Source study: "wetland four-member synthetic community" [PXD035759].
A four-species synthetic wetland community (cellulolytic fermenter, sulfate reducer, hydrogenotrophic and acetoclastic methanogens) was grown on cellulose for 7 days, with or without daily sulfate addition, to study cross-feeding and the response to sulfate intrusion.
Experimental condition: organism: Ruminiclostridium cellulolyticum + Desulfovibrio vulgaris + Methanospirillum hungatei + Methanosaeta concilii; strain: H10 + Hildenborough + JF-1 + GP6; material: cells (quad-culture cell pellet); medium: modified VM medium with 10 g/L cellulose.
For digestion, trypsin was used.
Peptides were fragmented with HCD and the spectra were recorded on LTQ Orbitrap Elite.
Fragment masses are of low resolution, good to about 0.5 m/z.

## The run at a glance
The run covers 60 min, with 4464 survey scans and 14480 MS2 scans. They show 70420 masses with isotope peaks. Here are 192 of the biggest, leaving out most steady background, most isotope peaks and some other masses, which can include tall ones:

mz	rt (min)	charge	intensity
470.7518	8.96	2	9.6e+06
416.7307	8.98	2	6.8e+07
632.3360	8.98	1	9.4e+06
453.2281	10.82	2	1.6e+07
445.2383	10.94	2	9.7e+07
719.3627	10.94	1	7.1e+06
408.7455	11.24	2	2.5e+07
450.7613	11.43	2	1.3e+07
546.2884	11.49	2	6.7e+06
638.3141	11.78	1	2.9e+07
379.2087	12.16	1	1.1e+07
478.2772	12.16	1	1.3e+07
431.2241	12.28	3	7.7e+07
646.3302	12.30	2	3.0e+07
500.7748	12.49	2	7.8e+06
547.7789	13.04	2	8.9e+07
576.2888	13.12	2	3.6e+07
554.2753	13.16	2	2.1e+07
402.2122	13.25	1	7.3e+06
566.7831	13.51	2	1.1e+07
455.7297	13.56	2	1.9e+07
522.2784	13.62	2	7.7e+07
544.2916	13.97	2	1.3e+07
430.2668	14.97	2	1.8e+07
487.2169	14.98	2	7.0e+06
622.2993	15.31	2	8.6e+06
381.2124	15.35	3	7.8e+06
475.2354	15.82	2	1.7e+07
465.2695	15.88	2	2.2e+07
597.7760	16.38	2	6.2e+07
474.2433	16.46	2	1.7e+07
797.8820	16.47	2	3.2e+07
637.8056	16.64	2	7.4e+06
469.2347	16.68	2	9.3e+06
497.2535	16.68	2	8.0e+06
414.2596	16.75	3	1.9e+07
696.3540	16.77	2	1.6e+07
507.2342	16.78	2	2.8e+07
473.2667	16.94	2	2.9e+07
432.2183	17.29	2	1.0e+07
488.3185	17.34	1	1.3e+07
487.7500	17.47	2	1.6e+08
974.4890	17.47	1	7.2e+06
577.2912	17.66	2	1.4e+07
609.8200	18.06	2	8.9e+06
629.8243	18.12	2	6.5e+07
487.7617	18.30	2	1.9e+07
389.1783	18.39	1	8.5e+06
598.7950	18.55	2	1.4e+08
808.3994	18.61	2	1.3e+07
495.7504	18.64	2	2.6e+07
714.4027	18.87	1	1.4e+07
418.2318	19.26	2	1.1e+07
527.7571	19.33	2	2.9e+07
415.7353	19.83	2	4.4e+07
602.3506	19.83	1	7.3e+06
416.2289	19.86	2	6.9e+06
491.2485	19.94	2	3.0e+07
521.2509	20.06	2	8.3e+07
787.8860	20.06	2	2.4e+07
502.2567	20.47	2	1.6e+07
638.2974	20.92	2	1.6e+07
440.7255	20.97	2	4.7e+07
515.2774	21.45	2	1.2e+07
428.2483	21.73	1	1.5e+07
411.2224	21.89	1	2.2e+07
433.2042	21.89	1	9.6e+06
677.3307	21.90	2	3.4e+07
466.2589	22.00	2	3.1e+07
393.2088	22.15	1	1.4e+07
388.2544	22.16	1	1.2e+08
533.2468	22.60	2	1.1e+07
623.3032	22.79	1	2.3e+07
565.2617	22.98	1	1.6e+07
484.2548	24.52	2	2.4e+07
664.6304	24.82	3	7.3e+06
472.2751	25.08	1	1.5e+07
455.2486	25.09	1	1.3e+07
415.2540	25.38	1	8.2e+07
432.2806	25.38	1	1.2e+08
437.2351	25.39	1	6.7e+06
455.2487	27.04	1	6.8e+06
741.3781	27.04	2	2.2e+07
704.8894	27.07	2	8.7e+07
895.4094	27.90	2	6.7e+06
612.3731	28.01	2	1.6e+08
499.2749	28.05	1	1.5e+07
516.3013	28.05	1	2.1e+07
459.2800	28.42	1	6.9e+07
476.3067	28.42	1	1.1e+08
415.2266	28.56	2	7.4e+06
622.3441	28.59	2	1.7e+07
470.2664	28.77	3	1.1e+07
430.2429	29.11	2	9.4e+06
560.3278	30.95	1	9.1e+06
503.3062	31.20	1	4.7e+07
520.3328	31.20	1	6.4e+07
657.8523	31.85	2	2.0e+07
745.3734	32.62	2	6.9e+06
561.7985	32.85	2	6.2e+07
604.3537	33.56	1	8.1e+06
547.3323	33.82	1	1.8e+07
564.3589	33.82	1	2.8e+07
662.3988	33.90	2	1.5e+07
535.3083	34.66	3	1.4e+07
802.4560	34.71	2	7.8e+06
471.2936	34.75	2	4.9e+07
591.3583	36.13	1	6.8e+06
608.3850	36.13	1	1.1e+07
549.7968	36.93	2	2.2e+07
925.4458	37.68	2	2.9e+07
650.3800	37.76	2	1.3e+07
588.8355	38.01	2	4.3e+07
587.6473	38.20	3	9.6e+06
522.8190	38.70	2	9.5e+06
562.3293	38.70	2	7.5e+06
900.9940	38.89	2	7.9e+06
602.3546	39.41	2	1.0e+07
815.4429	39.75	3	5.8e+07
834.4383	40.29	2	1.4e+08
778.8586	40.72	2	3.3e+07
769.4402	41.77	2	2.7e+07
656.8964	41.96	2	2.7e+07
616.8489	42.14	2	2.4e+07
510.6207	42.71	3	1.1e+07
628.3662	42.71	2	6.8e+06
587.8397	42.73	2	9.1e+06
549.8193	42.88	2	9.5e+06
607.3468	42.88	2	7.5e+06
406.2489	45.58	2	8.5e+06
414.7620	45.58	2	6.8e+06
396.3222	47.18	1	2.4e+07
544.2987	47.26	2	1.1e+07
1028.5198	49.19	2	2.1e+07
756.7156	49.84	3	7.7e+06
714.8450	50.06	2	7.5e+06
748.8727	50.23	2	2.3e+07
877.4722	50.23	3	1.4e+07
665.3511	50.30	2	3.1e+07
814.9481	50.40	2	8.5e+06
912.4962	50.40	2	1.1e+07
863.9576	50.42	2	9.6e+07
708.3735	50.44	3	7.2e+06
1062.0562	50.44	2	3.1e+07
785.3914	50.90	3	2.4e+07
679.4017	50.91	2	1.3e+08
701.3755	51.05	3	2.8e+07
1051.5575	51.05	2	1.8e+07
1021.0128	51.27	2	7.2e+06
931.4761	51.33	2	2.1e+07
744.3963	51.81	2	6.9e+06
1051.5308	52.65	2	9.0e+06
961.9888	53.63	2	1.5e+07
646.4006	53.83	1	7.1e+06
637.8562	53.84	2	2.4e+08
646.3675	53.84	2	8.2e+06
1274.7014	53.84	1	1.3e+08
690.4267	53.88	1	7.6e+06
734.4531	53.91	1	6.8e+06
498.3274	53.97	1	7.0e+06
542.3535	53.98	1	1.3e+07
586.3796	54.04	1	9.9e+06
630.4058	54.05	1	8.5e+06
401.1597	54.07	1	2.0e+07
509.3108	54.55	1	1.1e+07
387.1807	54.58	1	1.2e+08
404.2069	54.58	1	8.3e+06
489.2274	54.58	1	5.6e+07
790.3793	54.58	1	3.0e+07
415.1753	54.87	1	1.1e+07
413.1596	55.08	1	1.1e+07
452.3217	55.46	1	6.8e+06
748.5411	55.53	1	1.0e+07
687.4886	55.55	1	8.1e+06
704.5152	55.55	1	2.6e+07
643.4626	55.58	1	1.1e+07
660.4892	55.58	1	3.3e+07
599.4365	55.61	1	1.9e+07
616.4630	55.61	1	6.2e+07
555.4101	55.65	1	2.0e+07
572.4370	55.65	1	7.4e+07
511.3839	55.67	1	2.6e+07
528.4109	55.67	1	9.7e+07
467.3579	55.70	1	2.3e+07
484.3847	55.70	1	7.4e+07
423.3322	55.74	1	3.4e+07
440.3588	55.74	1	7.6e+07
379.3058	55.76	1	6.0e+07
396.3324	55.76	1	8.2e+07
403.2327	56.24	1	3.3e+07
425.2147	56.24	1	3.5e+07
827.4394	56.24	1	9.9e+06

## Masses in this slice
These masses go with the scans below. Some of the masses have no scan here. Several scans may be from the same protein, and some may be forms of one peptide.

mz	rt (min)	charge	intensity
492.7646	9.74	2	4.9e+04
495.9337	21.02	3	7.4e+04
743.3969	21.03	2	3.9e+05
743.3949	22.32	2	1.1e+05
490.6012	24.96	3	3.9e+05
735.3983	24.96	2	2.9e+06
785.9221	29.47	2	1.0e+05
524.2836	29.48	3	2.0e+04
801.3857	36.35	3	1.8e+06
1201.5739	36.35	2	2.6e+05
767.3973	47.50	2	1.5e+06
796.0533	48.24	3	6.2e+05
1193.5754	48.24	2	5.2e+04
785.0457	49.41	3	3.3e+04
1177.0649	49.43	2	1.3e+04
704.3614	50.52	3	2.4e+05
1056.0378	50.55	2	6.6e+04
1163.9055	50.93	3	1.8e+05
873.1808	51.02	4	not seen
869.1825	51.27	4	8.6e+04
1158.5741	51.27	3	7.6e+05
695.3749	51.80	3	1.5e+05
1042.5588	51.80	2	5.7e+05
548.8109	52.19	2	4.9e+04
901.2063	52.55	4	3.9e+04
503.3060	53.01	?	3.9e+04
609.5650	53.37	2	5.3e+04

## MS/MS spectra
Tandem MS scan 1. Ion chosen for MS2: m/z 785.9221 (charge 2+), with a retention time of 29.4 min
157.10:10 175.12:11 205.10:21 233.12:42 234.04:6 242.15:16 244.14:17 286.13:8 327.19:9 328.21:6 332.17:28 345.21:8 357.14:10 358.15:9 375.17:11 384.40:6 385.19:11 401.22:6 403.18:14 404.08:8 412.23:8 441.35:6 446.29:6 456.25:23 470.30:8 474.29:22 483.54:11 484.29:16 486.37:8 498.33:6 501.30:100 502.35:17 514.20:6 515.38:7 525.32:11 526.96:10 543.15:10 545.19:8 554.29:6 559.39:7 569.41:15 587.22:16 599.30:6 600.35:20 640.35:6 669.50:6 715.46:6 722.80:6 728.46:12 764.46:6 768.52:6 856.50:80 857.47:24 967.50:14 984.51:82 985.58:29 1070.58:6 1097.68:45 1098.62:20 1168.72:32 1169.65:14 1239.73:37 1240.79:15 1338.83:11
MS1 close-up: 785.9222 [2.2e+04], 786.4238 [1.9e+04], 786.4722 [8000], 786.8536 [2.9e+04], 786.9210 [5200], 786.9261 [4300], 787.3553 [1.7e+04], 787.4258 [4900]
Peak assignments: y1 at 175.12 | y4 at 501.30 | y5 at 600.35 | y6 at 728.46 | y8 at 856.50 | y9 at 984.51 | y10 at 1097.68 | y11 at 1168.72 | y12 at 1239.73 | y13 at 1338.83 | b2 at 233.12 | b3 at 332.17 | b4 at 403.18 | b5 at 474.29 | b6 at 587.22 | b7 at 715.46 | b11 at 1070.58 | y1-H2O at 157.10 | y2-NH3 at 286.13 | y4-NH3 at 484.29 | y7-H2O++ at 384.40 | y9-NH3 at 967.50 | b4-H2O at 385.19 | b5-H2O at 456.25 | b6-H2O at 569.41 | a2 at 205.10 | a4 at 375.17 | a5 at 446.29 | a6 at 559.39 | y4 M+1 at 502.35 | y8 M+1 at 857.47 | y9 M+1 at 985.58 | y10 M+1 at 1098.62 | y11 M+1 at 1169.65 | y12 M+1 at 1240.79
Proposed sequence: TMVAALQAGQVPTQR
Chance of being right: 0.99

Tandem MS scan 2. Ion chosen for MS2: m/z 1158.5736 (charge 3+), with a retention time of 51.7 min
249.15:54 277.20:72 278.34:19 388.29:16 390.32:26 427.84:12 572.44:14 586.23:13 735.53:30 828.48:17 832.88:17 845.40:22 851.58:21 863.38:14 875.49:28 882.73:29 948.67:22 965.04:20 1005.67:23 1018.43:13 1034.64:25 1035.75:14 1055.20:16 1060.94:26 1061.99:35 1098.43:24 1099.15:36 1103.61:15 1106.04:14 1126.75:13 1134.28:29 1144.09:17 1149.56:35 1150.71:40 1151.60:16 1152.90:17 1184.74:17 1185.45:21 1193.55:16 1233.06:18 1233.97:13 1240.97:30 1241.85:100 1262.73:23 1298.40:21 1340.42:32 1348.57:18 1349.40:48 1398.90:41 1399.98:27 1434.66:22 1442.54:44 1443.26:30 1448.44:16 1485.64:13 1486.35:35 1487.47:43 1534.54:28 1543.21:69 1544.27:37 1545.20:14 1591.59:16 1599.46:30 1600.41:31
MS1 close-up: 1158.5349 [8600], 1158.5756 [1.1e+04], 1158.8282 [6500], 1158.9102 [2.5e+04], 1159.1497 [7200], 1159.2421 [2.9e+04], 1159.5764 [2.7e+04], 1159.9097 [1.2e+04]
Peak assignments: y3 at 388.29 | y5 at 572.44 | y6 at 735.53 | y9 at 1034.64 | y10 at 1149.56 | y11 at 1262.73 | y16++ at 882.73 | y18++ at 1005.67 | y23++ at 1240.97 | y25++ at 1348.57 | y26++ at 1398.90 | y27++ at 1442.54 | y28++ at 1485.64 | y29++ at 1543.21 | y30++ at 1599.46 | b2 at 277.20 | b3 at 390.32 | b28++ at 1487.47 | b8-NH3 at 863.38 | b20-H2O++ at 1061.99 | a2 at 249.15 | y20++ or y31-H2O+++ at 1098.43 | p-H2O+++ at 1152.90 | y9 M+1 at 1035.75
Proposed sequence: YLLNSSTTINTANADMNSDNAIDAIDYALLKK
Chance of being right: 0.99

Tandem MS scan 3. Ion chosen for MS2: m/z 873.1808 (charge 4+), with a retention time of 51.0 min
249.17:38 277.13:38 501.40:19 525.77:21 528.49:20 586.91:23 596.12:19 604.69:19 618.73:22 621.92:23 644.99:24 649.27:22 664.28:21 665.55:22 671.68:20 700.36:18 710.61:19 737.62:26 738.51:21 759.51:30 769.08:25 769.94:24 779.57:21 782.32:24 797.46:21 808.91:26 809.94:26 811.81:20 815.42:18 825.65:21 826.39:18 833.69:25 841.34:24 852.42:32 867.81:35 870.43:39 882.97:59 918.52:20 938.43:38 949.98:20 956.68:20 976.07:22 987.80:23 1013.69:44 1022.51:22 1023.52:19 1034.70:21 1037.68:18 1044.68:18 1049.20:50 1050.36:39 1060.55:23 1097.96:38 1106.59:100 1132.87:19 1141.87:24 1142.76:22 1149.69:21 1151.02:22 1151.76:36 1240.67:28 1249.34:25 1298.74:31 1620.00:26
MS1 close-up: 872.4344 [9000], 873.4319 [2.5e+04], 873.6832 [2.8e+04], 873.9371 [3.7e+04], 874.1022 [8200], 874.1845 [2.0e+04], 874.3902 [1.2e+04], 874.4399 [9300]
Relative to scan 2, the neutral mass is about 16.00 Da heavier. Shared peaks include that scan's b2, y9 and y10. Moved by the same mass, divided by the ion's charge: that scan's y18++ to 1013.69, y23++ to 1249.34.
Peak assignments: y4 at 501.40 | y9 at 1034.70 | y10 at 1149.69 | y15++ at 825.65 | y18++ at 1013.69 | y19++ at 1049.20 | y21++ at 1141.87 | y23++ at 1249.34 | y26+++ at 938.43 | b2 at 277.13 | b7 at 779.57 | a2 at 249.17
Proposed sequence: YLLNSSTTINTANADM(+15.99)NSDNAIDAIDYALLKK
Chance of being right: 0.90

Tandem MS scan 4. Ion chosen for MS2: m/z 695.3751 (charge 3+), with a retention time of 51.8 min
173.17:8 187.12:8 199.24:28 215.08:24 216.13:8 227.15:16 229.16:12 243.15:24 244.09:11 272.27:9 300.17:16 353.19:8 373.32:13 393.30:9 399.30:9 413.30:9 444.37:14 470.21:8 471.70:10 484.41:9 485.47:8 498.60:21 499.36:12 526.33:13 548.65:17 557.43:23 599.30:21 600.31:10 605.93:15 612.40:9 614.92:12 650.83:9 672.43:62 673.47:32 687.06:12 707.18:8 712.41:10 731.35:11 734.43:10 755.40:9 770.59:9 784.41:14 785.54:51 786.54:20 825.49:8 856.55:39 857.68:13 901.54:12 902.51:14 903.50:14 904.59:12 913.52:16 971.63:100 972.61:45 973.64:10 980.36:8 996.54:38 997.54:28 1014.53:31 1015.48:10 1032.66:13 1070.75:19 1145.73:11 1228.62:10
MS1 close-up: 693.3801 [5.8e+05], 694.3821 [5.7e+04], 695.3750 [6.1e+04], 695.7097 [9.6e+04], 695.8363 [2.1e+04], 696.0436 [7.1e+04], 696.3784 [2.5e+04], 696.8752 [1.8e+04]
Peak assignments: y3 at 373.32 | y4 at 444.37 | y5 at 557.43 | y6 at 672.43 | y7 at 785.54 | y8 at 856.55 | y9 at 971.63 | y10 at 1070.75 | b2 at 227.15 | b4 at 399.30 | b6 at 612.40 | b8 at 784.41 | b10 at 1014.53 | b12 at 1228.62 | b12++ at 614.92 | b14++ at 707.18 | b10-H2O at 996.54 | b12-H2O++ at 605.93 | b15-H2O++ at 755.40 | a2 at 199.24 | a5 at 470.21 | y6 M+1 at 673.47 | y7 M+1 at 786.54 | y8 M+1 at 857.68 | y9 M+1 at 972.61 | b10-H2O M+1 at 997.54 | b10 M+1 at 1015.48
Proposed sequence: LLGDVNGDETVDAIDLAILK
Chance of being right: 0.99

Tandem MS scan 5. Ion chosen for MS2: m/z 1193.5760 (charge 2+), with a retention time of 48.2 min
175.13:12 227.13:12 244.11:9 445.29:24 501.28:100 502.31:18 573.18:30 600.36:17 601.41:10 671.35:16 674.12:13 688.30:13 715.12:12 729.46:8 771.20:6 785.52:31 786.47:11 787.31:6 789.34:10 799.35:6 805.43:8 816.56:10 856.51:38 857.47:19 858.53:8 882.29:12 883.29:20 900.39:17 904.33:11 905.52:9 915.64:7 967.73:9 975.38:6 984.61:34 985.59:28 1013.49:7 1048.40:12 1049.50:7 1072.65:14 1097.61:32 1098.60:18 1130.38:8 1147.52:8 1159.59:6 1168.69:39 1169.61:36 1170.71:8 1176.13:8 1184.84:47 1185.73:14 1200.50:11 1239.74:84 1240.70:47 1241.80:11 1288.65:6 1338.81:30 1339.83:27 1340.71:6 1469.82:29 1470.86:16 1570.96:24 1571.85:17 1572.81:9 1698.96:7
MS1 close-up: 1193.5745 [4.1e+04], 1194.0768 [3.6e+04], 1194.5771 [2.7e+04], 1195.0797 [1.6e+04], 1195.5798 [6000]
Compared with scan 1, this peptide measures about 815.31 Da heavier. Recurring here: scan 1's y4, y5, y8, y9, y10, y11, y12 and y13. Shifted by that mass: scan 1's b2 to 1048.40 (b8 here), b3 to 1147.52 (b9 here).
Peak assignments: y1 at 175.13 | y4 at 501.28 | y5 at 600.36 | y7 at 785.52 | y8 at 856.51 | y9 at 984.61 | y10 at 1097.61 | y11 at 1168.69 | y12 at 1239.74 | y13 at 1338.81 | y14 at 1469.82 | y15 at 1570.96 | y16 at 1698.96 | b2 at 244.11 | b5 at 688.30 | b6 at 816.56 | b8 at 1048.40 | b9 at 1147.52 | b2-NH3 at 227.13 | b5-NH3 at 671.35 | b6-NH3 at 799.35 | b7-NH3 at 900.39 | b9-NH3 at 1130.38 | b10-H2O at 1200.50 | p-H2O++ at 1184.84 | y4 M+1 at 502.31 | y7 M+1 at 786.47 | y8 M+1 at 857.47 | b8 M+1 at 1049.50 | y10 M+1 at 1098.60 | y11 M+1 at 1169.61 | y12 M+1 at 1240.70 | y13 M+1 at 1339.83 | y14 M+1 at 1470.86 | y15 M+1 at 1571.85
Proposed sequence: QDPEW(+31.99)QTMVAALQAGQVPTQR
Chance of being right: 0.75
Close rivals: anything else (0.25)

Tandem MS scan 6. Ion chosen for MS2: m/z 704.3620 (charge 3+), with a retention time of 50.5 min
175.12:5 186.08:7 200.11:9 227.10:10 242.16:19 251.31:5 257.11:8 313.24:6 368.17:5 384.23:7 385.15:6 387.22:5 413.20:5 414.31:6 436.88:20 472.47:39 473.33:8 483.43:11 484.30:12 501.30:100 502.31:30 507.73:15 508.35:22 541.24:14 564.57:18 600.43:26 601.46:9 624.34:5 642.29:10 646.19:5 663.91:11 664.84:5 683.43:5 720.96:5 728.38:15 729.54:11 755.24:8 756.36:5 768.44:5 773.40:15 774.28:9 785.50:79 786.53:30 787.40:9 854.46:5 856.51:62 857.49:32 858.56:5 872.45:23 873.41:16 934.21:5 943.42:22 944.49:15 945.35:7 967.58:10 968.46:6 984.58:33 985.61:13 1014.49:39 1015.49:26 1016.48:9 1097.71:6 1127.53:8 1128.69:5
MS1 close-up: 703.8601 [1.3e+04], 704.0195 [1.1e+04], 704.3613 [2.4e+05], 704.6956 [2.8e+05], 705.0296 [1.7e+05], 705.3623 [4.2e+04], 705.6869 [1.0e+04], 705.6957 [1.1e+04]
Against scan 1, the neutral mass is about 540.23 Da heavier. The peaks in common include that scan's y1, y4, y5, y6, y8, y9 and y10. Shifted by that mass: that scan's b2 to 773.40 (b6 here), b3 to 872.45 (b7 here), b5 to 1014.49 (b9 here), b6 to 1127.53 (b10 here).
Peak assignments: y1 at 175.12 | y4 at 501.30 | y4++ at 251.31 | y5 at 600.43 | y6 at 728.38 | y7 at 785.50 | y8 at 856.51 | y9 at 984.58 | y10 at 1097.71 | b2 at 227.10 | b3 at 413.20 | b4 at 541.24 | b5 at 642.29 | b6 at 773.40 | b7 at 872.45 | b7++ at 436.88 | b8++ at 472.47 | b9 at 1014.49 | b9++ at 507.73 | b10 at 1127.53 | b10++ at 564.57 | b12++ at 663.91 | y7-NH3 at 768.44 | y9-NH3 at 967.58 | y17-H2O++ at 934.21 | b5-H2O at 624.34 | b13-H2O++ at 683.43 | b8 or y17++ at 943.42 | y4 M+1 at 502.31 | y5 M+1 at 601.46 | b6 M+1 at 774.28 | y7 M+1 at 786.53 | y8 M+1 at 857.49 | b7 M+1 at 873.41 | y9-NH3 M+1 at 968.46 | y9 M+1 at 985.61 | b9 M+1 at 1015.49 | b10 M+1 at 1128.69
Proposed sequence: PEWQTMVAALQAGQVPTQR
Chance of being right: 0.99

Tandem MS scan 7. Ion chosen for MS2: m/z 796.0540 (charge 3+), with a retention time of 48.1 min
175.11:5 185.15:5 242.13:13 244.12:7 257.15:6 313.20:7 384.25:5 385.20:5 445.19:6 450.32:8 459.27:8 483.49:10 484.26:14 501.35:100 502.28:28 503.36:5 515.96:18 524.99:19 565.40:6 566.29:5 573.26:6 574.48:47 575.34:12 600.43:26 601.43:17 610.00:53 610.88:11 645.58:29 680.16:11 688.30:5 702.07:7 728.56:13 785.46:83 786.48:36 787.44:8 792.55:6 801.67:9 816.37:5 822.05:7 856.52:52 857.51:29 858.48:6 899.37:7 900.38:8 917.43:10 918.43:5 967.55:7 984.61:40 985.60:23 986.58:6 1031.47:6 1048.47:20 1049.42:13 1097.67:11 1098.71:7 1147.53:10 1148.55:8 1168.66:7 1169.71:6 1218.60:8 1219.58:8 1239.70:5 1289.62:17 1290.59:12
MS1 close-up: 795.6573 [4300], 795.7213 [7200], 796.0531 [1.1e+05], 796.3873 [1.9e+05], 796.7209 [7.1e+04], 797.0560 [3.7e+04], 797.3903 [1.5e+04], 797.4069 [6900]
Relative to scan 6, this peptide measures about 275.08 Da heavier. Recurring here: that scan's y1, y4, y5, y6, y7, y8, y9 and y10. Shifted by that mass: that scan's b3 to 688.30 (b5 here), b4 to 816.37 (b6 here), b5 to 917.43 (b7 here), b6 to 1048.47 (b8 here), b7 to 1147.53 (b9 here).
Peak assignments: y1 at 175.11 | y4 at 501.35 | y5 at 600.43 | y6 at 728.56 | y7 at 785.46 | y8 at 856.52 | y9 at 984.61 | y10 at 1097.67 | y11 at 1168.66 | y12 at 1239.70 | b2 at 244.12 | b5 at 688.30 | b6 at 816.37 | b7 at 917.43 | b8 at 1048.47 | b8++ at 524.99 | b9 at 1147.53 | b9++ at 574.48 | b10 at 1218.60 | b10++ at 610.00 | b11 at 1289.62 | b11++ at 645.58 | b12++ at 702.07 | b14++ at 801.67 | y9-NH3 at 967.55 | b7-H2O at 899.37 | b7-NH3 at 900.38 | b8-NH3 at 1031.47 | b14-H2O++ at 792.55 | a3 at 313.20 | y4 M+1 at 502.28 | y7 M+1 at 786.48 | y8 M+1 at 857.51 | b7 M+1 at 918.43 | y9 M+1 at 985.60 | b8 M+1 at 1049.42 | y10 M+1 at 1098.71 | b9 M+1 at 1148.55 | y11 M+1 at 1169.71 | b11 M+1 at 1290.59
Proposed sequence: QDPEW(+31.99)QTMVAALQAGQVPTQR
Chance of being right: 0.70
Close rivals: anything else (0.30)

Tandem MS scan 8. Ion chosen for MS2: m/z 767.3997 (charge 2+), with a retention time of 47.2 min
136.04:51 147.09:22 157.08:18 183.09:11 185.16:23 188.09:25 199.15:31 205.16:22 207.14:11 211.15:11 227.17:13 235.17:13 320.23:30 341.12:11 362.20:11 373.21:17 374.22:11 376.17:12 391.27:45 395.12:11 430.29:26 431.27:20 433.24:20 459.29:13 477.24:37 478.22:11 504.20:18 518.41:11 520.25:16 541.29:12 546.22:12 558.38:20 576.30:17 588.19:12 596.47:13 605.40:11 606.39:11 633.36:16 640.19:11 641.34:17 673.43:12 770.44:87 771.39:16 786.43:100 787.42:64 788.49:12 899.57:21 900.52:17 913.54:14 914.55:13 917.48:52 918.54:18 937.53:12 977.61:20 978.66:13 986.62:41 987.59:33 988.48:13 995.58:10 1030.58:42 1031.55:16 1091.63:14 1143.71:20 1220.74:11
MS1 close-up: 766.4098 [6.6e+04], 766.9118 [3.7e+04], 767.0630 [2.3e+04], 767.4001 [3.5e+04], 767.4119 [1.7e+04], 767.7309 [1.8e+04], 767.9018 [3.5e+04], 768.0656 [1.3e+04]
Peak assignments: y1 at 147.09 | y4 at 430.29 | y5 at 558.38 | y6 at 673.43 | y7 at 770.44 | y8 at 917.48 | y8++ at 459.29 | y9 at 1030.58 | y10 at 1143.71 | b2 at 157.08 | b3 at 320.23 | b4 at 391.27 | b5 at 504.20 | y5-NH3 at 541.29 | b4-H2O or y3 at 373.21 | imm. Y at 136.04 | y7 M+1 at 771.39 | y8 M+1 at 918.54 | y9 M+1 at 1031.55
Proposed sequence: GVYAILFPDQGPEK
Chance of being right: 0.99

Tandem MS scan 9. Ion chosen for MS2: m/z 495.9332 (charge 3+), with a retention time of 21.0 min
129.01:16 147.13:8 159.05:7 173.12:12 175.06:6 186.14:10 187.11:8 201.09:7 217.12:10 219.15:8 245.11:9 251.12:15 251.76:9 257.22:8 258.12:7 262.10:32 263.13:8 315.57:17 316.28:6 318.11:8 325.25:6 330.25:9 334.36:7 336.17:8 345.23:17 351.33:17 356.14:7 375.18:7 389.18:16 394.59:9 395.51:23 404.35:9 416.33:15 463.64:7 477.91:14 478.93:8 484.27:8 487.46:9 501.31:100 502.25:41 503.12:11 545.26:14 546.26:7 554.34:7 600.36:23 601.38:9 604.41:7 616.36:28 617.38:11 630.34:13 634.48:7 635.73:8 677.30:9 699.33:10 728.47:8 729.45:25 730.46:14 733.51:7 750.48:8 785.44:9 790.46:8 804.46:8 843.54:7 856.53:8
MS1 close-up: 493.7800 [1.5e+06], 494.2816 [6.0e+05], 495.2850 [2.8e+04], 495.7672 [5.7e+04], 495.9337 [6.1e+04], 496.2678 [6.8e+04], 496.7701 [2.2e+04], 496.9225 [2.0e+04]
Compared with scan 1, this peptide measures about 85.05 Da lighter. Shared peaks include scan 1's y1, y4, y5, y6 and y8. Shifted by that mass: that scan's b4 to 318.11 (b3 here), b5 to 389.18 (b4 here), b7 to 630.34 (b6 here).
Peak assignments: y1 at 175.06 | y3 at 404.35 | y4 at 501.31 | y4++ at 251.12 | y5 at 600.36 | y6 at 728.47 | y7 at 785.44 | y8 at 856.53 | b3 at 318.11 | b4 at 389.18 | b6 at 630.34 | b7++ at 351.33 | a2 at 219.15 | y5 M+1 at 601.38
Proposed sequence: M(+15.99)VAALQAGQVPTQR
Chance of being right: 0.99

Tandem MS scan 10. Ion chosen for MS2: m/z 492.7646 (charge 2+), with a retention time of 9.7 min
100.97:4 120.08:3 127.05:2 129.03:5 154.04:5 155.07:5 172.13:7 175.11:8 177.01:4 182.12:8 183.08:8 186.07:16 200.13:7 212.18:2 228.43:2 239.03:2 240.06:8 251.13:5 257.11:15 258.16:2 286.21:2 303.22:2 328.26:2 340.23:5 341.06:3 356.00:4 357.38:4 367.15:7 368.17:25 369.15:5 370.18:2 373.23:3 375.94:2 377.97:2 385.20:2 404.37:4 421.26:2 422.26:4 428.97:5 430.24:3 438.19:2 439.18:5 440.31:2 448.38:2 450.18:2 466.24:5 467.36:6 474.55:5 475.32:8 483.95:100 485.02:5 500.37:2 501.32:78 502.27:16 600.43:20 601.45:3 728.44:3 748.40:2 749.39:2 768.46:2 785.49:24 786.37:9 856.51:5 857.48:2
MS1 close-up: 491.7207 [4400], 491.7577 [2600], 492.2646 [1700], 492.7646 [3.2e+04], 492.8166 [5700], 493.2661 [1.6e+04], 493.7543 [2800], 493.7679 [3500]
Against scan 1, the neutral mass is about 586.32 Da lighter. Shared peaks include that scan's y1, y4, y5, y6 and y8.
Peak assignments: y1 at 175.11 | y2 at 303.22 | y3 at 404.37 | y4 at 501.32 | y4++ at 251.13 | y5 at 600.43 | y6 at 728.44 | y7 at 785.49 | y8 at 856.51 | b2 at 200.13 | b3 at 257.11 | b4 at 385.20 | y2-NH3 at 286.21 | b2-H2O at 182.12 | b2-NH3 at 183.08 | b3-H2O at 239.03 | b3-NH3 at 240.06 | b4-H2O at 367.15 | b4-NH3 at 368.17 | b5-H2O at 466.24 | a2 at 172.13 | p-H2O++ at 483.95 | b4-NH3 M+1 at 369.15 | y4 M+1 at 502.27 | y5 M+1 at 601.45 | y7 M+1 at 786.37 | y8 M+1 at 857.48
Proposed sequence: QAGQVPTQR
Chance of being right: 0.99

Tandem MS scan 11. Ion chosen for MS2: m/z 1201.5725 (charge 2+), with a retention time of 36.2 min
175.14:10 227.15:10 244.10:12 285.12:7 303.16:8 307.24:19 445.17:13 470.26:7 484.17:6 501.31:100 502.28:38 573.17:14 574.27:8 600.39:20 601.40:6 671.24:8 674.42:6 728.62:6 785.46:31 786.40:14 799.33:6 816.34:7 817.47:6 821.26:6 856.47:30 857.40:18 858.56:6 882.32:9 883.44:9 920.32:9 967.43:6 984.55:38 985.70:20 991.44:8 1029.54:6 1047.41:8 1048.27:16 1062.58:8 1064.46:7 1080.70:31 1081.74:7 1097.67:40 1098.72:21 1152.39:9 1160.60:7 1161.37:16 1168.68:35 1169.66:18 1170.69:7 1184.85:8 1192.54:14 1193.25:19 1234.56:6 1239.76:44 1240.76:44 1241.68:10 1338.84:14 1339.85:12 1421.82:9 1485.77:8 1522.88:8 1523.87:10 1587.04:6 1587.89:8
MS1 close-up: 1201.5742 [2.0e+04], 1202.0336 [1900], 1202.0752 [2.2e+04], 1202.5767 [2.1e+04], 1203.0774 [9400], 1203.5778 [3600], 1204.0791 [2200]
Compared with scan 9, this peptide measures about 916.35 Da heavier. The peaks in common include scan 9's y1, y4, y5, y6, y7 and y8. Moved by the same mass: that scan's b3 to 1234.56 (b10 here).
Peak assignments: y1 at 175.14 | y2 at 303.16 | y4 at 501.31 | y5 at 600.39 | y6 at 728.62 | y7 at 785.46 | y8 at 856.47 | y9 at 984.55 | y10 at 1097.67 | y11 at 1168.68 | y12 at 1239.76 | y13 at 1338.84 | y14 at 1485.77 | y15 at 1587.04 | b2 at 244.10 | b4 at 470.26 | b6 at 816.34 | b8 at 1064.46 | b10 at 1234.56 | y2-H2O at 285.12 | b2-NH3 at 227.15 | b5-NH3 at 671.24 | b6-NH3 at 799.33 | b8-NH3 at 1047.41 | p-H2O++ at 1192.54 | y4 M+1 at 502.28 | y5 M+1 at 601.40 | y7 M+1 at 786.40 | y8 M+1 at 857.40 | y9 M+1 at 985.70 | y10 M+1 at 1098.72 | y11 M+1 at 1169.66 | y13 M+1 at 1339.85
Proposed sequence: QDPEW(+31.99)QTM(+15.99)VAALQAGQVPTQR
Chance of being right: 0.80
Close rivals: anything else (0.20)

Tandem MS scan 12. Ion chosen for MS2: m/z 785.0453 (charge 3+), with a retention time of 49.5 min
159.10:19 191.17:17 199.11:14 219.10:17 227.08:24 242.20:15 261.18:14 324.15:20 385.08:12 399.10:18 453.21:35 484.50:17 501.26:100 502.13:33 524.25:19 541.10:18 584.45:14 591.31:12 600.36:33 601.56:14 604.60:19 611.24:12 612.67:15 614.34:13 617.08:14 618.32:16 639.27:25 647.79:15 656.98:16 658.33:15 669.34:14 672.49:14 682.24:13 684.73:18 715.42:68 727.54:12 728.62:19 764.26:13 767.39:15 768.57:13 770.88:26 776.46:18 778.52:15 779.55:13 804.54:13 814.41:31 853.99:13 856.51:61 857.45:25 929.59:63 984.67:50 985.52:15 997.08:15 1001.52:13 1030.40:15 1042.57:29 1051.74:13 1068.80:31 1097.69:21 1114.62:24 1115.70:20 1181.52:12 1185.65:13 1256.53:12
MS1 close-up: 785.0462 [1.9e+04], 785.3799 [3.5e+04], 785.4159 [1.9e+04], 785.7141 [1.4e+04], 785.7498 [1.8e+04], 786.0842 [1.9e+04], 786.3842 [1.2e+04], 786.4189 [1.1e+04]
Against scan 9, this peptide measures about 867.34 Da heavier. Recurring here: that scan's y4, y5 and y8. Shifted by that mass: that scan's b3 to 1185.65 (b10 here), b4 to 1256.53 (b11 here).
Peak assignments: y4 at 501.26 | y5 at 600.36 | y8 at 856.51 | y9 at 984.67 | y10 at 1097.69 | b2 at 227.08 | b3 at 324.15 | b4 at 453.21 | b5 at 639.27 | b6 at 767.39 | b9 at 1114.62 | b10 at 1185.65 | b11 at 1256.53 | b10-H2O++ at 584.45 | b15-H2O++ at 804.54 | a2 at 199.11 | imm. W at 159.10 | y4 M+1 at 502.13 | y5 M+1 at 601.56 | y8 M+1 at 857.45 | y9 M+1 at 985.52 | b9 M+1 at 1115.70
Proposed sequence: (-17.03)-QDPEWQTM(+15.99)VAALQAGQVPTQR
Chance of being right: 0.99

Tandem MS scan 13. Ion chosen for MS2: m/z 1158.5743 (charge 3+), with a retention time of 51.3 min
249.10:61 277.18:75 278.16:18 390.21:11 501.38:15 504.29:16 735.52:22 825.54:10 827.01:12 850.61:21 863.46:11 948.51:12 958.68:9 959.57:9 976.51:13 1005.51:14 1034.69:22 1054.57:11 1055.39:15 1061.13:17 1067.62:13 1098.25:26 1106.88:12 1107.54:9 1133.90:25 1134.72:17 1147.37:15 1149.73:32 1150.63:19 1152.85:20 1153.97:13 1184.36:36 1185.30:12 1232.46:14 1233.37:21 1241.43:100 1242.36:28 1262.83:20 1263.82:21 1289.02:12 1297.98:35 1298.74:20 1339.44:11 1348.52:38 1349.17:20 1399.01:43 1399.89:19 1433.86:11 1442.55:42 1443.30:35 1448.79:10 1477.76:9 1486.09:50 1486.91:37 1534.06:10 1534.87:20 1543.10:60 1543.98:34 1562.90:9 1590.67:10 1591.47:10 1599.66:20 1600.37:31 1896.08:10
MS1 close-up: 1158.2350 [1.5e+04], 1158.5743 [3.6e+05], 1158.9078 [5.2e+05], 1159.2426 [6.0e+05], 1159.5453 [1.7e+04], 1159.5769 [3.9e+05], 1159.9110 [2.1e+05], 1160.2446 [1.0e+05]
Same precursor as scan 2 and at about the same time. Shared peaks include that scan's y11, y23++, y25++, y26++, y27++, y28++, y29++ and y30++.
Peak assignments: y4 at 501.38 | y6 at 735.52 | y7 at 850.61 | y9 at 1034.69 | y10 at 1149.73 | y11 at 1262.83 | y14 at 1562.90 | y15++ at 825.54 | y20++ at 1098.25 | y21++ at 1133.90 | y22++ at 1184.36 | y23++ at 1241.43 | y24++ at 1297.98 | y25++ at 1348.52 | y26++ at 1399.01 | y27++ at 1442.55 | y28++ at 1486.09 | y29++ at 1543.10 | y30++ at 1599.66 | b2 at 277.18 | b3 at 390.21 | b4 at 504.29 | b10 at 1107.54 | b21++ at 1106.88 | b30++ at 1600.37 | y25-H2O++ at 1339.44 | b8-NH3 at 863.46 | b9-NH3 at 976.51 | b29-H2O++ at 1534.87 | a2 at 249.10 | p-H2O+++ at 1152.85 | y10 M+1 at 1150.63
Proposed sequence: YLLNSSTTINTANADMNSDNAIDAIDYALLKK
Chance of being right: 0.99

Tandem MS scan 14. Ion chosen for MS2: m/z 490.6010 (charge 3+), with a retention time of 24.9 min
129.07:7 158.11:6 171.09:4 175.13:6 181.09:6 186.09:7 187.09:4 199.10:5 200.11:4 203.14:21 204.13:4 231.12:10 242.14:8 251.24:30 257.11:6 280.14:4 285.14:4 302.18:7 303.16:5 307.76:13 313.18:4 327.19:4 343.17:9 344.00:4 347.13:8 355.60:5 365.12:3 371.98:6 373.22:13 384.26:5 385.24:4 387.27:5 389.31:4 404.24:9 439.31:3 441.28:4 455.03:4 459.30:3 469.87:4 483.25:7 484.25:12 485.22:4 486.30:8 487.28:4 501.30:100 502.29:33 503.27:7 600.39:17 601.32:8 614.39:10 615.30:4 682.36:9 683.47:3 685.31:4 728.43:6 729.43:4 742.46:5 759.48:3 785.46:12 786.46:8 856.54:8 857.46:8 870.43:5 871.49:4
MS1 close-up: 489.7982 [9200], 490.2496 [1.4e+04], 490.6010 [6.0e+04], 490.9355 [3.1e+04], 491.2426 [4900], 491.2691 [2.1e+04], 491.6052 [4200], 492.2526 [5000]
Against scan 9, the neutral mass is about 16.00 Da lighter. Shared peaks include that scan's y1, y3, y4, y4++, y5, y6, y7 and y8. Moved by the same mass, divided by the ion's charge: scan 9's b3 to 302.18, b4 to 373.22, b6 to 614.39, b7++ to 343.17.
Peak assignments: y1 at 175.13 | y3 at 404.24 | y4 at 501.30 | y4++ at 251.24 | y5 at 600.39 | y6 at 728.43 | y7 at 785.46 | y8 at 856.54 | b2 at 231.12 | b3 at 302.18 | b4 at 373.22 | b5 at 486.30 | b6 at 614.39 | b6++ at 307.76 | b7 at 685.31 | b7++ at 343.17 | b8 at 742.46 | b9 at 870.43 | y1-NH3 at 158.11 | y3-NH3 at 387.27 | y4-H2O at 483.25 | a2 at 203.14 | b5 M+1 at 487.28 | y4 M+1 at 502.29 | y5 M+1 at 601.32 | b6 M+1 at 615.30 | y6 M+1 at 729.43 | y7 M+1 at 786.46
Proposed sequence: MVAALQAGQVPTQR
Chance of being right: 0.99

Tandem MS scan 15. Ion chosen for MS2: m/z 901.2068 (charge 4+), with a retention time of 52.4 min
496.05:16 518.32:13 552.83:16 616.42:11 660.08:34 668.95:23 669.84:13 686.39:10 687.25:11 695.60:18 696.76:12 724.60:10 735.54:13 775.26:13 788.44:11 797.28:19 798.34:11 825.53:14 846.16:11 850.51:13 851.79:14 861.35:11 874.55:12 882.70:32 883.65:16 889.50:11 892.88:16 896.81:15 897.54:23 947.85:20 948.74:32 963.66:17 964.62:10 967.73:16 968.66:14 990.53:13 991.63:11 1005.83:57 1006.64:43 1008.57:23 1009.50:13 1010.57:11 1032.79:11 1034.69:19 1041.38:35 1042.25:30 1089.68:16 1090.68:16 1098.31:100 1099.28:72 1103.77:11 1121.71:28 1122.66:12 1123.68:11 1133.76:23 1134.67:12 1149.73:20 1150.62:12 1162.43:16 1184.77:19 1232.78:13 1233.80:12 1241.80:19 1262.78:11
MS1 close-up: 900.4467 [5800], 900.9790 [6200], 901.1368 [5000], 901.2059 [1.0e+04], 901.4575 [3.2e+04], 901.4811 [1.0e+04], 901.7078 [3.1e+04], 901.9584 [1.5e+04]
Relative to scan 13, the neutral mass is about 128.10 Da heavier. Shared peaks include scan 13's y6, y7, y9, y10, y11, y15++, y20++ and y21++. Moved by the same mass: scan 13's b3 to 518.32 (b4 here).
Peak assignments: y6 at 735.54 | y7 at 850.51 | y8 at 963.66 | y9 at 1034.69 | y10 at 1149.73 | y11 at 1262.78 | y13++ at 724.60 | y15++ at 825.53 | y16++ at 882.70 | y18++ at 1005.83 | y19++ at 1041.38 | y20++ at 1098.31 | y21++ at 1133.76 | b4 at 518.32 | b9 at 1008.57 | b10 at 1121.71 | b12++ at 668.95 | b8-H2O at 889.50 | p-H2O++++ at 896.81 | y8 M+1 at 964.62 | b9 M+1 at 1009.50 | b10 M+1 at 1122.66 | y10 M+1 at 1150.62
Proposed sequence: KYLLNSSTTINTANADMNSDNAIDAIDYALLKK
Chance of being right: 0.99

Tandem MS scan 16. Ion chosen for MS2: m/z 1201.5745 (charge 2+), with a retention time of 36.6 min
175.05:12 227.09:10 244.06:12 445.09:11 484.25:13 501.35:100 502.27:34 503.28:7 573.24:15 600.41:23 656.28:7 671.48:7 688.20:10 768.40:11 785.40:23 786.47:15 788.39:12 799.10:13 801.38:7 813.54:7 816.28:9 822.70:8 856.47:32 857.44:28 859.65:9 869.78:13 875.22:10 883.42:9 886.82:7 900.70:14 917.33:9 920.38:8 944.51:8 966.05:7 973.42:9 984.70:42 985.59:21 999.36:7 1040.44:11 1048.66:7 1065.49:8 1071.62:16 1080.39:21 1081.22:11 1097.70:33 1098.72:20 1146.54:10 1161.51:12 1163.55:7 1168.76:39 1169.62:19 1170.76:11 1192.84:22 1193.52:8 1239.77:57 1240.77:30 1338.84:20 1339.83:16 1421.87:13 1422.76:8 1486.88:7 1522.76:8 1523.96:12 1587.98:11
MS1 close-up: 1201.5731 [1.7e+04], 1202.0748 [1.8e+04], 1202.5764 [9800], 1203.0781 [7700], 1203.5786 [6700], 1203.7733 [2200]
Compared with scan 12, this peptide measures about 49.02 Da heavier. Recurring here: scan 12's y4, y5, y8, y9 and y10. Shifted by that mass: that scan's b5 to 688.20, b6 to 816.28, b9 to 1163.55.
Peak assignments: y4 at 501.35 | y5 at 600.41 | y7 at 785.40 | y8 at 856.47 | y9 at 984.70 | y10 at 1097.70 | y11 at 1168.76 | y12 at 1239.77 | y13 at 1338.84 | y19++ at 1080.39 | b2 at 244.06 | b5 at 688.20 | b6 at 816.28 | b7 at 917.33 | b9 at 1163.55 | y4-NH3 at 484.25 | y7-NH3 at 768.40 | b2-NH3 at 227.09 | b5-NH3 at 671.48 | b9-NH3 at 1146.54 | a6 at 788.39 | p-H2O++ at 1192.84 | y4 M+1 at 502.27 | y7 M+1 at 786.47 | y9 M+1 at 985.59 | y10 M+1 at 1098.72 | y11 M+1 at 1169.62 | y12 M+1 at 1240.77 | y13 M+1 at 1339.83
Proposed sequence: QDPEW(+31.99)QTM(+15.99)VAALQAGQVPTQR
Chance of being right: 0.80
Close rivals: anything else (0.20)

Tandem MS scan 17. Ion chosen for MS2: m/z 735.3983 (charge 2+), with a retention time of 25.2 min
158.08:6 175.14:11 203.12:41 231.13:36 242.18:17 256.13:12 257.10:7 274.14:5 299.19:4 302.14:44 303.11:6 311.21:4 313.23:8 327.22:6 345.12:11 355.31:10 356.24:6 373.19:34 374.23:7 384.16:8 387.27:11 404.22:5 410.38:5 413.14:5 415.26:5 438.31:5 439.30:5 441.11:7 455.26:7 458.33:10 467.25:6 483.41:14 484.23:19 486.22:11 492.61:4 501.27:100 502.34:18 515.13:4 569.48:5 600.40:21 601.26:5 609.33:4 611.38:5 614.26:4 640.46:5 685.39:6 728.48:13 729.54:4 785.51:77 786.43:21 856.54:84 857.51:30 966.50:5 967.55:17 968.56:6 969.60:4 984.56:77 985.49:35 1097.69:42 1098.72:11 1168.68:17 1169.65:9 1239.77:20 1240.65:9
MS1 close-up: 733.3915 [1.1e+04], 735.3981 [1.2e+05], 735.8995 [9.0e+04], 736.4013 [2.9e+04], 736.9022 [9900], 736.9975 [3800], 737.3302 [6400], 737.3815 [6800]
The same neutral mass as scan 14, at another charge and at about the same time. The peaks in common include scan 14's b7, y1, y3, y4, y5, y6, y7 and y8.
Peak assignments: y1 at 175.14 | y3 at 404.22 | y4 at 501.27 | y5 at 600.40 | y6 at 728.48 | y7 at 785.51 | y8 at 856.54 | y9 at 984.56 | y10 at 1097.69 | y11 at 1168.68 | y12 at 1239.77 | b2 at 231.13 | b3 at 302.14 | b4 at 373.19 | b5 at 486.22 | b6 at 614.26 | b7 at 685.39 | b10 at 969.60 | y1-NH3 at 158.08 | y3-NH3 at 387.27 | y9-H2O at 966.50 | y9-NH3 at 967.55 | y12-H2O++ at 611.38 | b4-H2O at 355.31 | a2 at 203.12 | a3 at 274.14 | a4 at 345.12 | a5 at 458.33 | b4 M+1 at 374.23 | y4 M+1 at 502.34 | y5 M+1 at 601.26 | y6 M+1 at 729.54 | y7 M+1 at 786.43 | y8 M+1 at 857.51 | y9-NH3 M+1 at 968.56 | y9 M+1 at 985.49 | y10 M+1 at 1098.72 | y11 M+1 at 1169.65 | y12 M+1 at 1240.65
Proposed sequence: MVAALQAGQVPTQR
Chance of being right: 0.99

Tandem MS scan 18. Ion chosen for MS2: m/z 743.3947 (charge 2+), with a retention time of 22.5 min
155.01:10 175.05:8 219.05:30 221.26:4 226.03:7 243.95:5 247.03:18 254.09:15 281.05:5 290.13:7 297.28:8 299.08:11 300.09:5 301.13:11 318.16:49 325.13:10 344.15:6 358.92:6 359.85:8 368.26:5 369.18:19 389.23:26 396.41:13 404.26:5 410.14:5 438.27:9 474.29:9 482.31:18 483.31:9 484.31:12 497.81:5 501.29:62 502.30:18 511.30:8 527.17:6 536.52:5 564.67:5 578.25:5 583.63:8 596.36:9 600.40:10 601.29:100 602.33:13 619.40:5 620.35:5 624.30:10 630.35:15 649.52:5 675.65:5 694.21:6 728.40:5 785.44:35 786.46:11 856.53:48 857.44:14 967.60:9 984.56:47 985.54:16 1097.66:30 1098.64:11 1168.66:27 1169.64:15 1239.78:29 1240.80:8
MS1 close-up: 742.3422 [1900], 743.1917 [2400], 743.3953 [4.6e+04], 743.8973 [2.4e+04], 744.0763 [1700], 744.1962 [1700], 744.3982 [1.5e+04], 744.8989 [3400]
The same neutral mass as scan 9, in a different charge state, but 2 min later. The peaks in common include scan 9's b6, y1, y3, y4, y5, y6, y7 and y8.
Peak assignments: y1 at 175.05 | y3 at 404.26 | y4 at 501.29 | y5 at 600.40 | y6 at 728.40 | y7 at 785.44 | y8 at 856.53 | y9 at 984.56 | y10 at 1097.66 | y11 at 1168.66 | y12 at 1239.78 | y12++ at 620.35 | b2 at 247.03 | b3 at 318.16 | b4 at 389.23 | b5 at 502.30 | b6 at 630.35 | b10 at 985.54 | b3-NH3 at 301.13 | a2 at 219.05 | a3 at 290.13 | a5 at 474.29 | b5-H2O or y4-NH3 at 484.31 | b10-H2O or y9-NH3 at 967.60 | y7 M+1 at 786.46 | y8 M+1 at 857.44 | y10 M+1 at 1098.64 | y11 M+1 at 1169.64 | y12 M+1 at 1240.80
Proposed sequence: M(+15.99)VAALQAGQVPTQR
Chance of being right: 0.99

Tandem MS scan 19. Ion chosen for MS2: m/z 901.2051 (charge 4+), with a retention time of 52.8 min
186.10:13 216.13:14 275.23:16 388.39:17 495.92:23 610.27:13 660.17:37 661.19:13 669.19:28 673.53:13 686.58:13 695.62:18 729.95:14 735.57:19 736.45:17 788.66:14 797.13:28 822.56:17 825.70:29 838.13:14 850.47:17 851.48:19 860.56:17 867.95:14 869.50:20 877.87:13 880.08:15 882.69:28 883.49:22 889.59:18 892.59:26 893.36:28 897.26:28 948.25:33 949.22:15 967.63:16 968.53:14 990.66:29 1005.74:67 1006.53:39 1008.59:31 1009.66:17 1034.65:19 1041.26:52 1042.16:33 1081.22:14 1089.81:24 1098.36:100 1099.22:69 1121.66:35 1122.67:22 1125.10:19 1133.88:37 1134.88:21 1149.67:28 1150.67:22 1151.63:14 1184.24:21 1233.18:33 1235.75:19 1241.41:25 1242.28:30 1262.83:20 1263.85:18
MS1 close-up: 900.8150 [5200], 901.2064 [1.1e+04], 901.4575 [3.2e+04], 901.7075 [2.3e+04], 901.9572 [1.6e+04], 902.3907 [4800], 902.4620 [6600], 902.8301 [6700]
The same precursor as scan 15 and at about the same time. The peaks in common include that scan's y10, y11, y15++, y16++, y18++, y19++, y20++ and y21++.
Peak assignments: y2 at 275.23 | y3 at 388.39 | y6 at 735.57 | y7 at 850.47 | y9 at 1034.65 | y10 at 1149.67 | y11 at 1262.83 | y15++ at 825.70 | y16++ at 882.69 | y17++ at 948.25 | y18++ at 1005.74 | y19++ at 1041.26 | y20++ at 1098.36 | y21++ at 1133.88 | y22++ at 1184.24 | y23++ at 1241.41 | b9 at 1008.59 | b10 at 1121.66 | b11 at 1235.75 | b12++ at 669.19 | b15++ at 797.13 | b8-H2O at 889.59 | b9 M+1 at 1009.66 | b10 M+1 at 1122.67 | y10 M+1 at 1150.67 | y11 M+1 at 1263.85
Proposed sequence: KYLLNSSTTINTANADMNSDNAIDAIDYALLKK
Chance of being right: 0.99

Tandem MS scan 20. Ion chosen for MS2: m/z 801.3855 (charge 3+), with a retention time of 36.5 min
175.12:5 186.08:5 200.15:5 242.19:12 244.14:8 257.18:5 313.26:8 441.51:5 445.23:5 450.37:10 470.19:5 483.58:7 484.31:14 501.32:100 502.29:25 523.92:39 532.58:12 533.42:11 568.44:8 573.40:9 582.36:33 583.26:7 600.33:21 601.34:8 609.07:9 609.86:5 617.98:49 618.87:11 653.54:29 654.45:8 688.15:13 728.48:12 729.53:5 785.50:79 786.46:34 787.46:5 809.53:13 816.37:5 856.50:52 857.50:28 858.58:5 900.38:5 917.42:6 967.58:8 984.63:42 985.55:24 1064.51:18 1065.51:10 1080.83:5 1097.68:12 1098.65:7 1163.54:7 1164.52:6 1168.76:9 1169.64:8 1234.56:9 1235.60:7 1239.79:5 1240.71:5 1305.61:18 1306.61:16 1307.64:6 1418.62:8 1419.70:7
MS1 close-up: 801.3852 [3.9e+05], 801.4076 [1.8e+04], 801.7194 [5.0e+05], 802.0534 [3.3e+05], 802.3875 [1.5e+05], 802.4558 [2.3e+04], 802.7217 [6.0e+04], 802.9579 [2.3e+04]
Compared with scan 12, the neutral mass is about 49.02 Da heavier. Recurring here: that scan's y4, y5, y8, y9 and y10. Moved by the same mass: that scan's b6 to 816.37, b9 to 1163.54, b10 to 1234.56, b11 to 1305.61.
Peak assignments: y1 at 175.12 | y4 at 501.32 | y5 at 600.33 | y6 at 728.48 | y7 at 785.50 | y8 at 856.50 | y9 at 984.63 | y10 at 1097.68 | y11 at 1168.76 | y12 at 1239.79 | b2 at 244.14 | b4 at 470.19 | b6 at 816.37 | b7 at 917.42 | b8 at 1064.51 | b9 at 1163.54 | b10 at 1234.56 | b10++ at 617.98 | b11 at 1305.61 | b11++ at 653.54 | b12 at 1418.62 | b14++ at 809.53 | y4-NH3 at 484.31 | b7-NH3 at 900.38 | b10-H2O++ at 609.07 | a3 at 313.26 | y5-H2O or b9++ at 582.36 | y4 M+1 at 502.29 | y5 M+1 at 601.34 | y6 M+1 at 729.53 | y7 M+1 at 786.46 | y8 M+1 at 857.50 | y9 M+1 at 985.55 | b8 M+1 at 1065.51 | y10 M+1 at 1098.65 | b9 M+1 at 1164.52 | y11 M+1 at 1169.64 | b10 M+1 at 1235.60 | b11 M+1 at 1306.61 | b12 M+1 at 1419.70
Proposed sequence: QDPEW(+31.99)QTM(+15.99)VAALQAGQVPTQR
Chance of being right: 0.85
Close rivals: anything else (0.15)

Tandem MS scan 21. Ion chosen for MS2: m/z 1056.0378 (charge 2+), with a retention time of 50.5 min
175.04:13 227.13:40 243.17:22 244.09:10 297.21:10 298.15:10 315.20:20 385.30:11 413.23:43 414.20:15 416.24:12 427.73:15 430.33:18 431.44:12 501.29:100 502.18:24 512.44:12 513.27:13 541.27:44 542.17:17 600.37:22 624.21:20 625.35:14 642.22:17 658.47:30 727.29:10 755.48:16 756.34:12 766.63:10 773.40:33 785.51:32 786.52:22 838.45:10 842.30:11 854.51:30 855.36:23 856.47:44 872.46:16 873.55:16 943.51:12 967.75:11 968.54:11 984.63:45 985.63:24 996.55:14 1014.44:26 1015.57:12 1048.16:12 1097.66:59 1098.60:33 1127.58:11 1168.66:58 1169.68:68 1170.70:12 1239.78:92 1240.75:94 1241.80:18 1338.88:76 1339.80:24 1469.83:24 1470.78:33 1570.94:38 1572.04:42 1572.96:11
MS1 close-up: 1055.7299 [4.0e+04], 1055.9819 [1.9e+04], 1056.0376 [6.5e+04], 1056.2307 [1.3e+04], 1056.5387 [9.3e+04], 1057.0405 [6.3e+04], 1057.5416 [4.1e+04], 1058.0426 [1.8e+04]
Same neutral mass as scan 6, in a different charge state and at about the same time. Shared peaks include scan 6's b10, y1, y4, y5, y7, y8, y9 and y10.
Peak assignments: y1 at 175.04 | y4 at 501.29 | y5 at 600.37 | y7 at 785.51 | y8 at 856.47 | y9 at 984.63 | y10 at 1097.66 | y11 at 1168.66 | y12 at 1239.78 | y13 at 1338.88 | y14 at 1469.83 | y15 at 1570.94 | b2 at 227.13 | b3 at 413.23 | b4 at 541.27 | b5 at 642.22 | b6 at 773.40 | b7 at 872.46 | b8 at 943.51 | b9 at 1014.44 | b10 at 1127.58 | y8-H2O at 838.45 | b6-H2O at 755.48 | b7-H2O at 854.51 | b9-H2O at 996.55 | a3 at 385.30 | a4 at 513.27 | b3 M+1 at 414.20 | y4 M+1 at 502.18 | b4 M+1 at 542.17 | y9 M+1 at 985.63 | b9 M+1 at 1015.57 | y10 M+1 at 1098.60 | y13 M+1 at 1339.80 | y15 M+1 at 1572.04
Proposed sequence: PEWQTMVAALQAGQVPTQR
Chance of being right: 0.99

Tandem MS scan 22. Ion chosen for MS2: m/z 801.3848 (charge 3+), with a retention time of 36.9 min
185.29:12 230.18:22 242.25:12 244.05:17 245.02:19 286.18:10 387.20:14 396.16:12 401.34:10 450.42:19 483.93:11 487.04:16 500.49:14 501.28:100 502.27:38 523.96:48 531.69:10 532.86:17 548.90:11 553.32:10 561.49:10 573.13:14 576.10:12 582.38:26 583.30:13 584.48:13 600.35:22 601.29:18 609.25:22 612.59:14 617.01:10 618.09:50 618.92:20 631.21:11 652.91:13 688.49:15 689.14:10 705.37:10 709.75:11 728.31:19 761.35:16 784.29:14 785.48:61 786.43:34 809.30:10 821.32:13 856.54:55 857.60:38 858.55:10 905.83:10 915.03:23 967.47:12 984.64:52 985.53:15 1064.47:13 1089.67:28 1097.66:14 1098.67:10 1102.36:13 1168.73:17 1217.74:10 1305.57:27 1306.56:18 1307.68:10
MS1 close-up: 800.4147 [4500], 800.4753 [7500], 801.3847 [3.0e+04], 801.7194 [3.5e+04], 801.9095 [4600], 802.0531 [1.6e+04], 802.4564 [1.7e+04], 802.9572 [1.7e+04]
Peak assignments: y4 at 501.28 | y5 at 600.35 | y6 at 728.31 | y7 at 785.48 | y8 at 856.54 | y9 at 984.64 | y10 at 1097.66 | y11 at 1168.73 | b2 at 244.05 | b8 at 1064.47 | b10++ at 618.09 | b11 at 1305.57 | b12++ at 709.75 | b14++ at 809.30 | y2-NH3 at 286.18 | y3-NH3 at 387.20 | y5-H2O or b9++ at 582.38 | y9-NH3 or y17++ at 967.47 | y4 M+1 at 502.27 | y7 M+1 at 786.43 | y8 M+1 at 857.60 | y9 M+1 at 985.53 | y10 M+1 at 1098.67 | b11 M+1 at 1306.56
Proposed sequence: QDPEW(+31.99)QTM(+15.99)VAALQAGQVPTQR
Chance of being right: 0.45
Close rivals: anything else (0.55)

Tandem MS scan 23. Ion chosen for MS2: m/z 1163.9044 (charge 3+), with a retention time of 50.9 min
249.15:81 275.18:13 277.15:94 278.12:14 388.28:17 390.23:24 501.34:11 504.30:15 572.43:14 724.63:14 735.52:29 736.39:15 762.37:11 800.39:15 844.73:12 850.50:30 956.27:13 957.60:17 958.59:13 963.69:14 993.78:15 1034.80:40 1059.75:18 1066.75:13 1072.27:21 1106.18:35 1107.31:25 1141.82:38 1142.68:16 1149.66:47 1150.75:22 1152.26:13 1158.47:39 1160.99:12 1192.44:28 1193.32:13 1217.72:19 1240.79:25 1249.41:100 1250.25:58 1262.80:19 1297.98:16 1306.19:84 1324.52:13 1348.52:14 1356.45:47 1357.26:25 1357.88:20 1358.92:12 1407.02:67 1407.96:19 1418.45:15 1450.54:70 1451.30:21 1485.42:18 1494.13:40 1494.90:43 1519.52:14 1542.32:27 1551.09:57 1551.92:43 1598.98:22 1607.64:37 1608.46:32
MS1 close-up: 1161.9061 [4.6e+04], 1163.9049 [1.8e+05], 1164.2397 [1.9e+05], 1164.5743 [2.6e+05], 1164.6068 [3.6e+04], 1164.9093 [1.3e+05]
The same neutral mass as scan 3, at another charge and at about the same time. Shared peaks include that scan's b2, y4, y10, y21++ and y23++.
Peak assignments: y2 at 275.18 | y3 at 388.28 | y4 at 501.34 | y5 at 572.43 | y6 at 735.52 | y7 at 850.50 | y8 at 963.69 | y10 at 1149.66 | y11 at 1262.80 | y13++ at 724.63 | y17++ at 956.27 | y20++ at 1106.18 | y21++ at 1141.82 | y22++ at 1192.44 | y23++ at 1249.41 | y25++ at 1356.45 | y26++ at 1407.02 | y27++ at 1450.54 | y28++ at 1494.13 | y29++ at 1551.09 | y30++ at 1607.64 | b2 at 277.15 | b3 at 390.23 | b4 at 504.30 | b28++ at 1494.90 | b7-NH3 at 762.37 | a2 at 249.15 | y6 M+1 at 736.39 | y10 M+1 at 1150.75
Proposed sequence: YLLNSSTTINTANADM(+15.99)NSDNAIDAIDYALLKK
Chance of being right: 0.99

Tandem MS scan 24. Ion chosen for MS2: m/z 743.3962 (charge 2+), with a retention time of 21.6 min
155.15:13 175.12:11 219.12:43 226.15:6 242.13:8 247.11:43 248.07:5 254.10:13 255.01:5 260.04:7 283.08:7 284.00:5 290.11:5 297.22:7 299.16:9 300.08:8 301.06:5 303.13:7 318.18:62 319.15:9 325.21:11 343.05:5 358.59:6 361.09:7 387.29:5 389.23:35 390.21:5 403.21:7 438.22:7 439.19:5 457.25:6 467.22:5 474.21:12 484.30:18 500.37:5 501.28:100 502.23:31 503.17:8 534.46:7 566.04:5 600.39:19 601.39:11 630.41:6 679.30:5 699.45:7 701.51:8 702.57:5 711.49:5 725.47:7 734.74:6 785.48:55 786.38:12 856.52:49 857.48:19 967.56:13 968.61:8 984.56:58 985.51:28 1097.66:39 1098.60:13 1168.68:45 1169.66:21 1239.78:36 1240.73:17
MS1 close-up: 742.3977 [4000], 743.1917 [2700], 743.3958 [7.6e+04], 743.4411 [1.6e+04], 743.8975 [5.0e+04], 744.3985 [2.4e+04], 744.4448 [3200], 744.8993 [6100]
The same neutral mass as scan 9, in a different charge state. The peaks in common include that scan's b3, b4, b6, y1, y4, y5, y7 and y8.
Peak assignments: y1 at 175.12 | y2 at 303.13 | y4 at 501.28 | y5 at 600.39 | y7 at 785.48 | y8 at 856.52 | y9 at 984.56 | y10 at 1097.66 | y11 at 1168.68 | y12 at 1239.78 | b2 at 247.11 | b3 at 318.18 | b4 at 389.23 | b6 at 630.41 | b7 at 701.51 | y3-NH3 at 387.29 | y6-NH3 at 711.49 | a2 at 219.12 | a3 at 290.11 | a5 at 474.21 | b5-H2O or y4-NH3 at 484.30 | b10-H2O or y9-NH3 at 967.56 | b4 M+1 at 390.21 | y7 M+1 at 786.38 | y8 M+1 at 857.48 | y10 M+1 at 1098.60 | y11 M+1 at 1169.66 | y12 M+1 at 1240.73
Proposed sequence: M(+15.99)VAALQAGQVPTQR
Chance of being right: 0.99

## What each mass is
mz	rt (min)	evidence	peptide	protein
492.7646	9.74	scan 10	QAGQVPTQR	celCCF
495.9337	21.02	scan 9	M(+15.99)VAALQAGQVPTQR	celCCF
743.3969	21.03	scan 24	M(+15.99)VAALQAGQVPTQR	celCCF
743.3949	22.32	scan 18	M(+15.99)VAALQAGQVPTQR	celCCF
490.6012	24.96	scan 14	MVAALQAGQVPTQR	celCCF
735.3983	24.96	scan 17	MVAALQAGQVPTQR	celCCF
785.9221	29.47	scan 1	TMVAALQAGQVPTQR	celCCF
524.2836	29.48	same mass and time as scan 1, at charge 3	TMVAALQAGQVPTQR	celCCF
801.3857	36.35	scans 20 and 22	QDPEW(+31.99)QTM(+15.99)VAALQAGQVPTQR	celCCF
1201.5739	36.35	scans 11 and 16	QDPEW(+31.99)QTM(+15.99)VAALQAGQVPTQR (uncertain)	celCCF, if the peptide is right
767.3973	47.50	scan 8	GVYAILFPDQGPEK	celCCF
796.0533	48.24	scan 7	QDPEW(+31.99)QTMVAALQAGQVPTQR (uncertain)	celCCF, if the peptide is right
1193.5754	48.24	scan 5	QDPEW(+31.99)QTMVAALQAGQVPTQR (uncertain)	celCCF, if the peptide is right
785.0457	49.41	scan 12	(-17.03)-QDPEWQTM(+15.99)VAALQAGQVPTQR	celCCF
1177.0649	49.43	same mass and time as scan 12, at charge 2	(-17.03)-QDPEWQTM(+15.99)VAALQAGQVPTQR	celCCF
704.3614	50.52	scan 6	PEWQTMVAALQAGQVPTQR	celCCF
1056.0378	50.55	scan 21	PEWQTMVAALQAGQVPTQR	celCCF
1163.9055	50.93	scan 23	YLLNSSTTINTANADM(+15.99)NSDNAIDAIDYALLKK	celCCF
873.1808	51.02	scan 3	YLLNSSTTINTANADM(+15.99)NSDNAIDAIDYALLKK	celCCF
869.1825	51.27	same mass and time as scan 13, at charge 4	YLLNSSTTINTANADMNSDNAIDAIDYALLKK	celCCF
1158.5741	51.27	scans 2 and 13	YLLNSSTTINTANADMNSDNAIDAIDYALLKK	celCCF
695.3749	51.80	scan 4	LLGDVNGDETVDAIDLAILK	celCCF
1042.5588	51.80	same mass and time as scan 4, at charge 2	LLGDVNGDETVDAIDLAILK	celCCF
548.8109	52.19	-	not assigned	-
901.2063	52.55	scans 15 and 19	KYLLNSSTTINTANADMNSDNAIDAIDYALLKK	celCCF
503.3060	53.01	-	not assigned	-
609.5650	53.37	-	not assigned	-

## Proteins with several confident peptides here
- Scans 1, 2, 3, 4, 6, 8, 9, 10, 12, 13, 14, 15, 17, 18, 19, 20, 21, 23 and 24: 9 peptides of Endoglucanase F (celCCF, P37698). These scans cover residues 615-635 and 650-716 of its 722 residues. Scans 5, 7, 11, 16 and 22 may belong here too.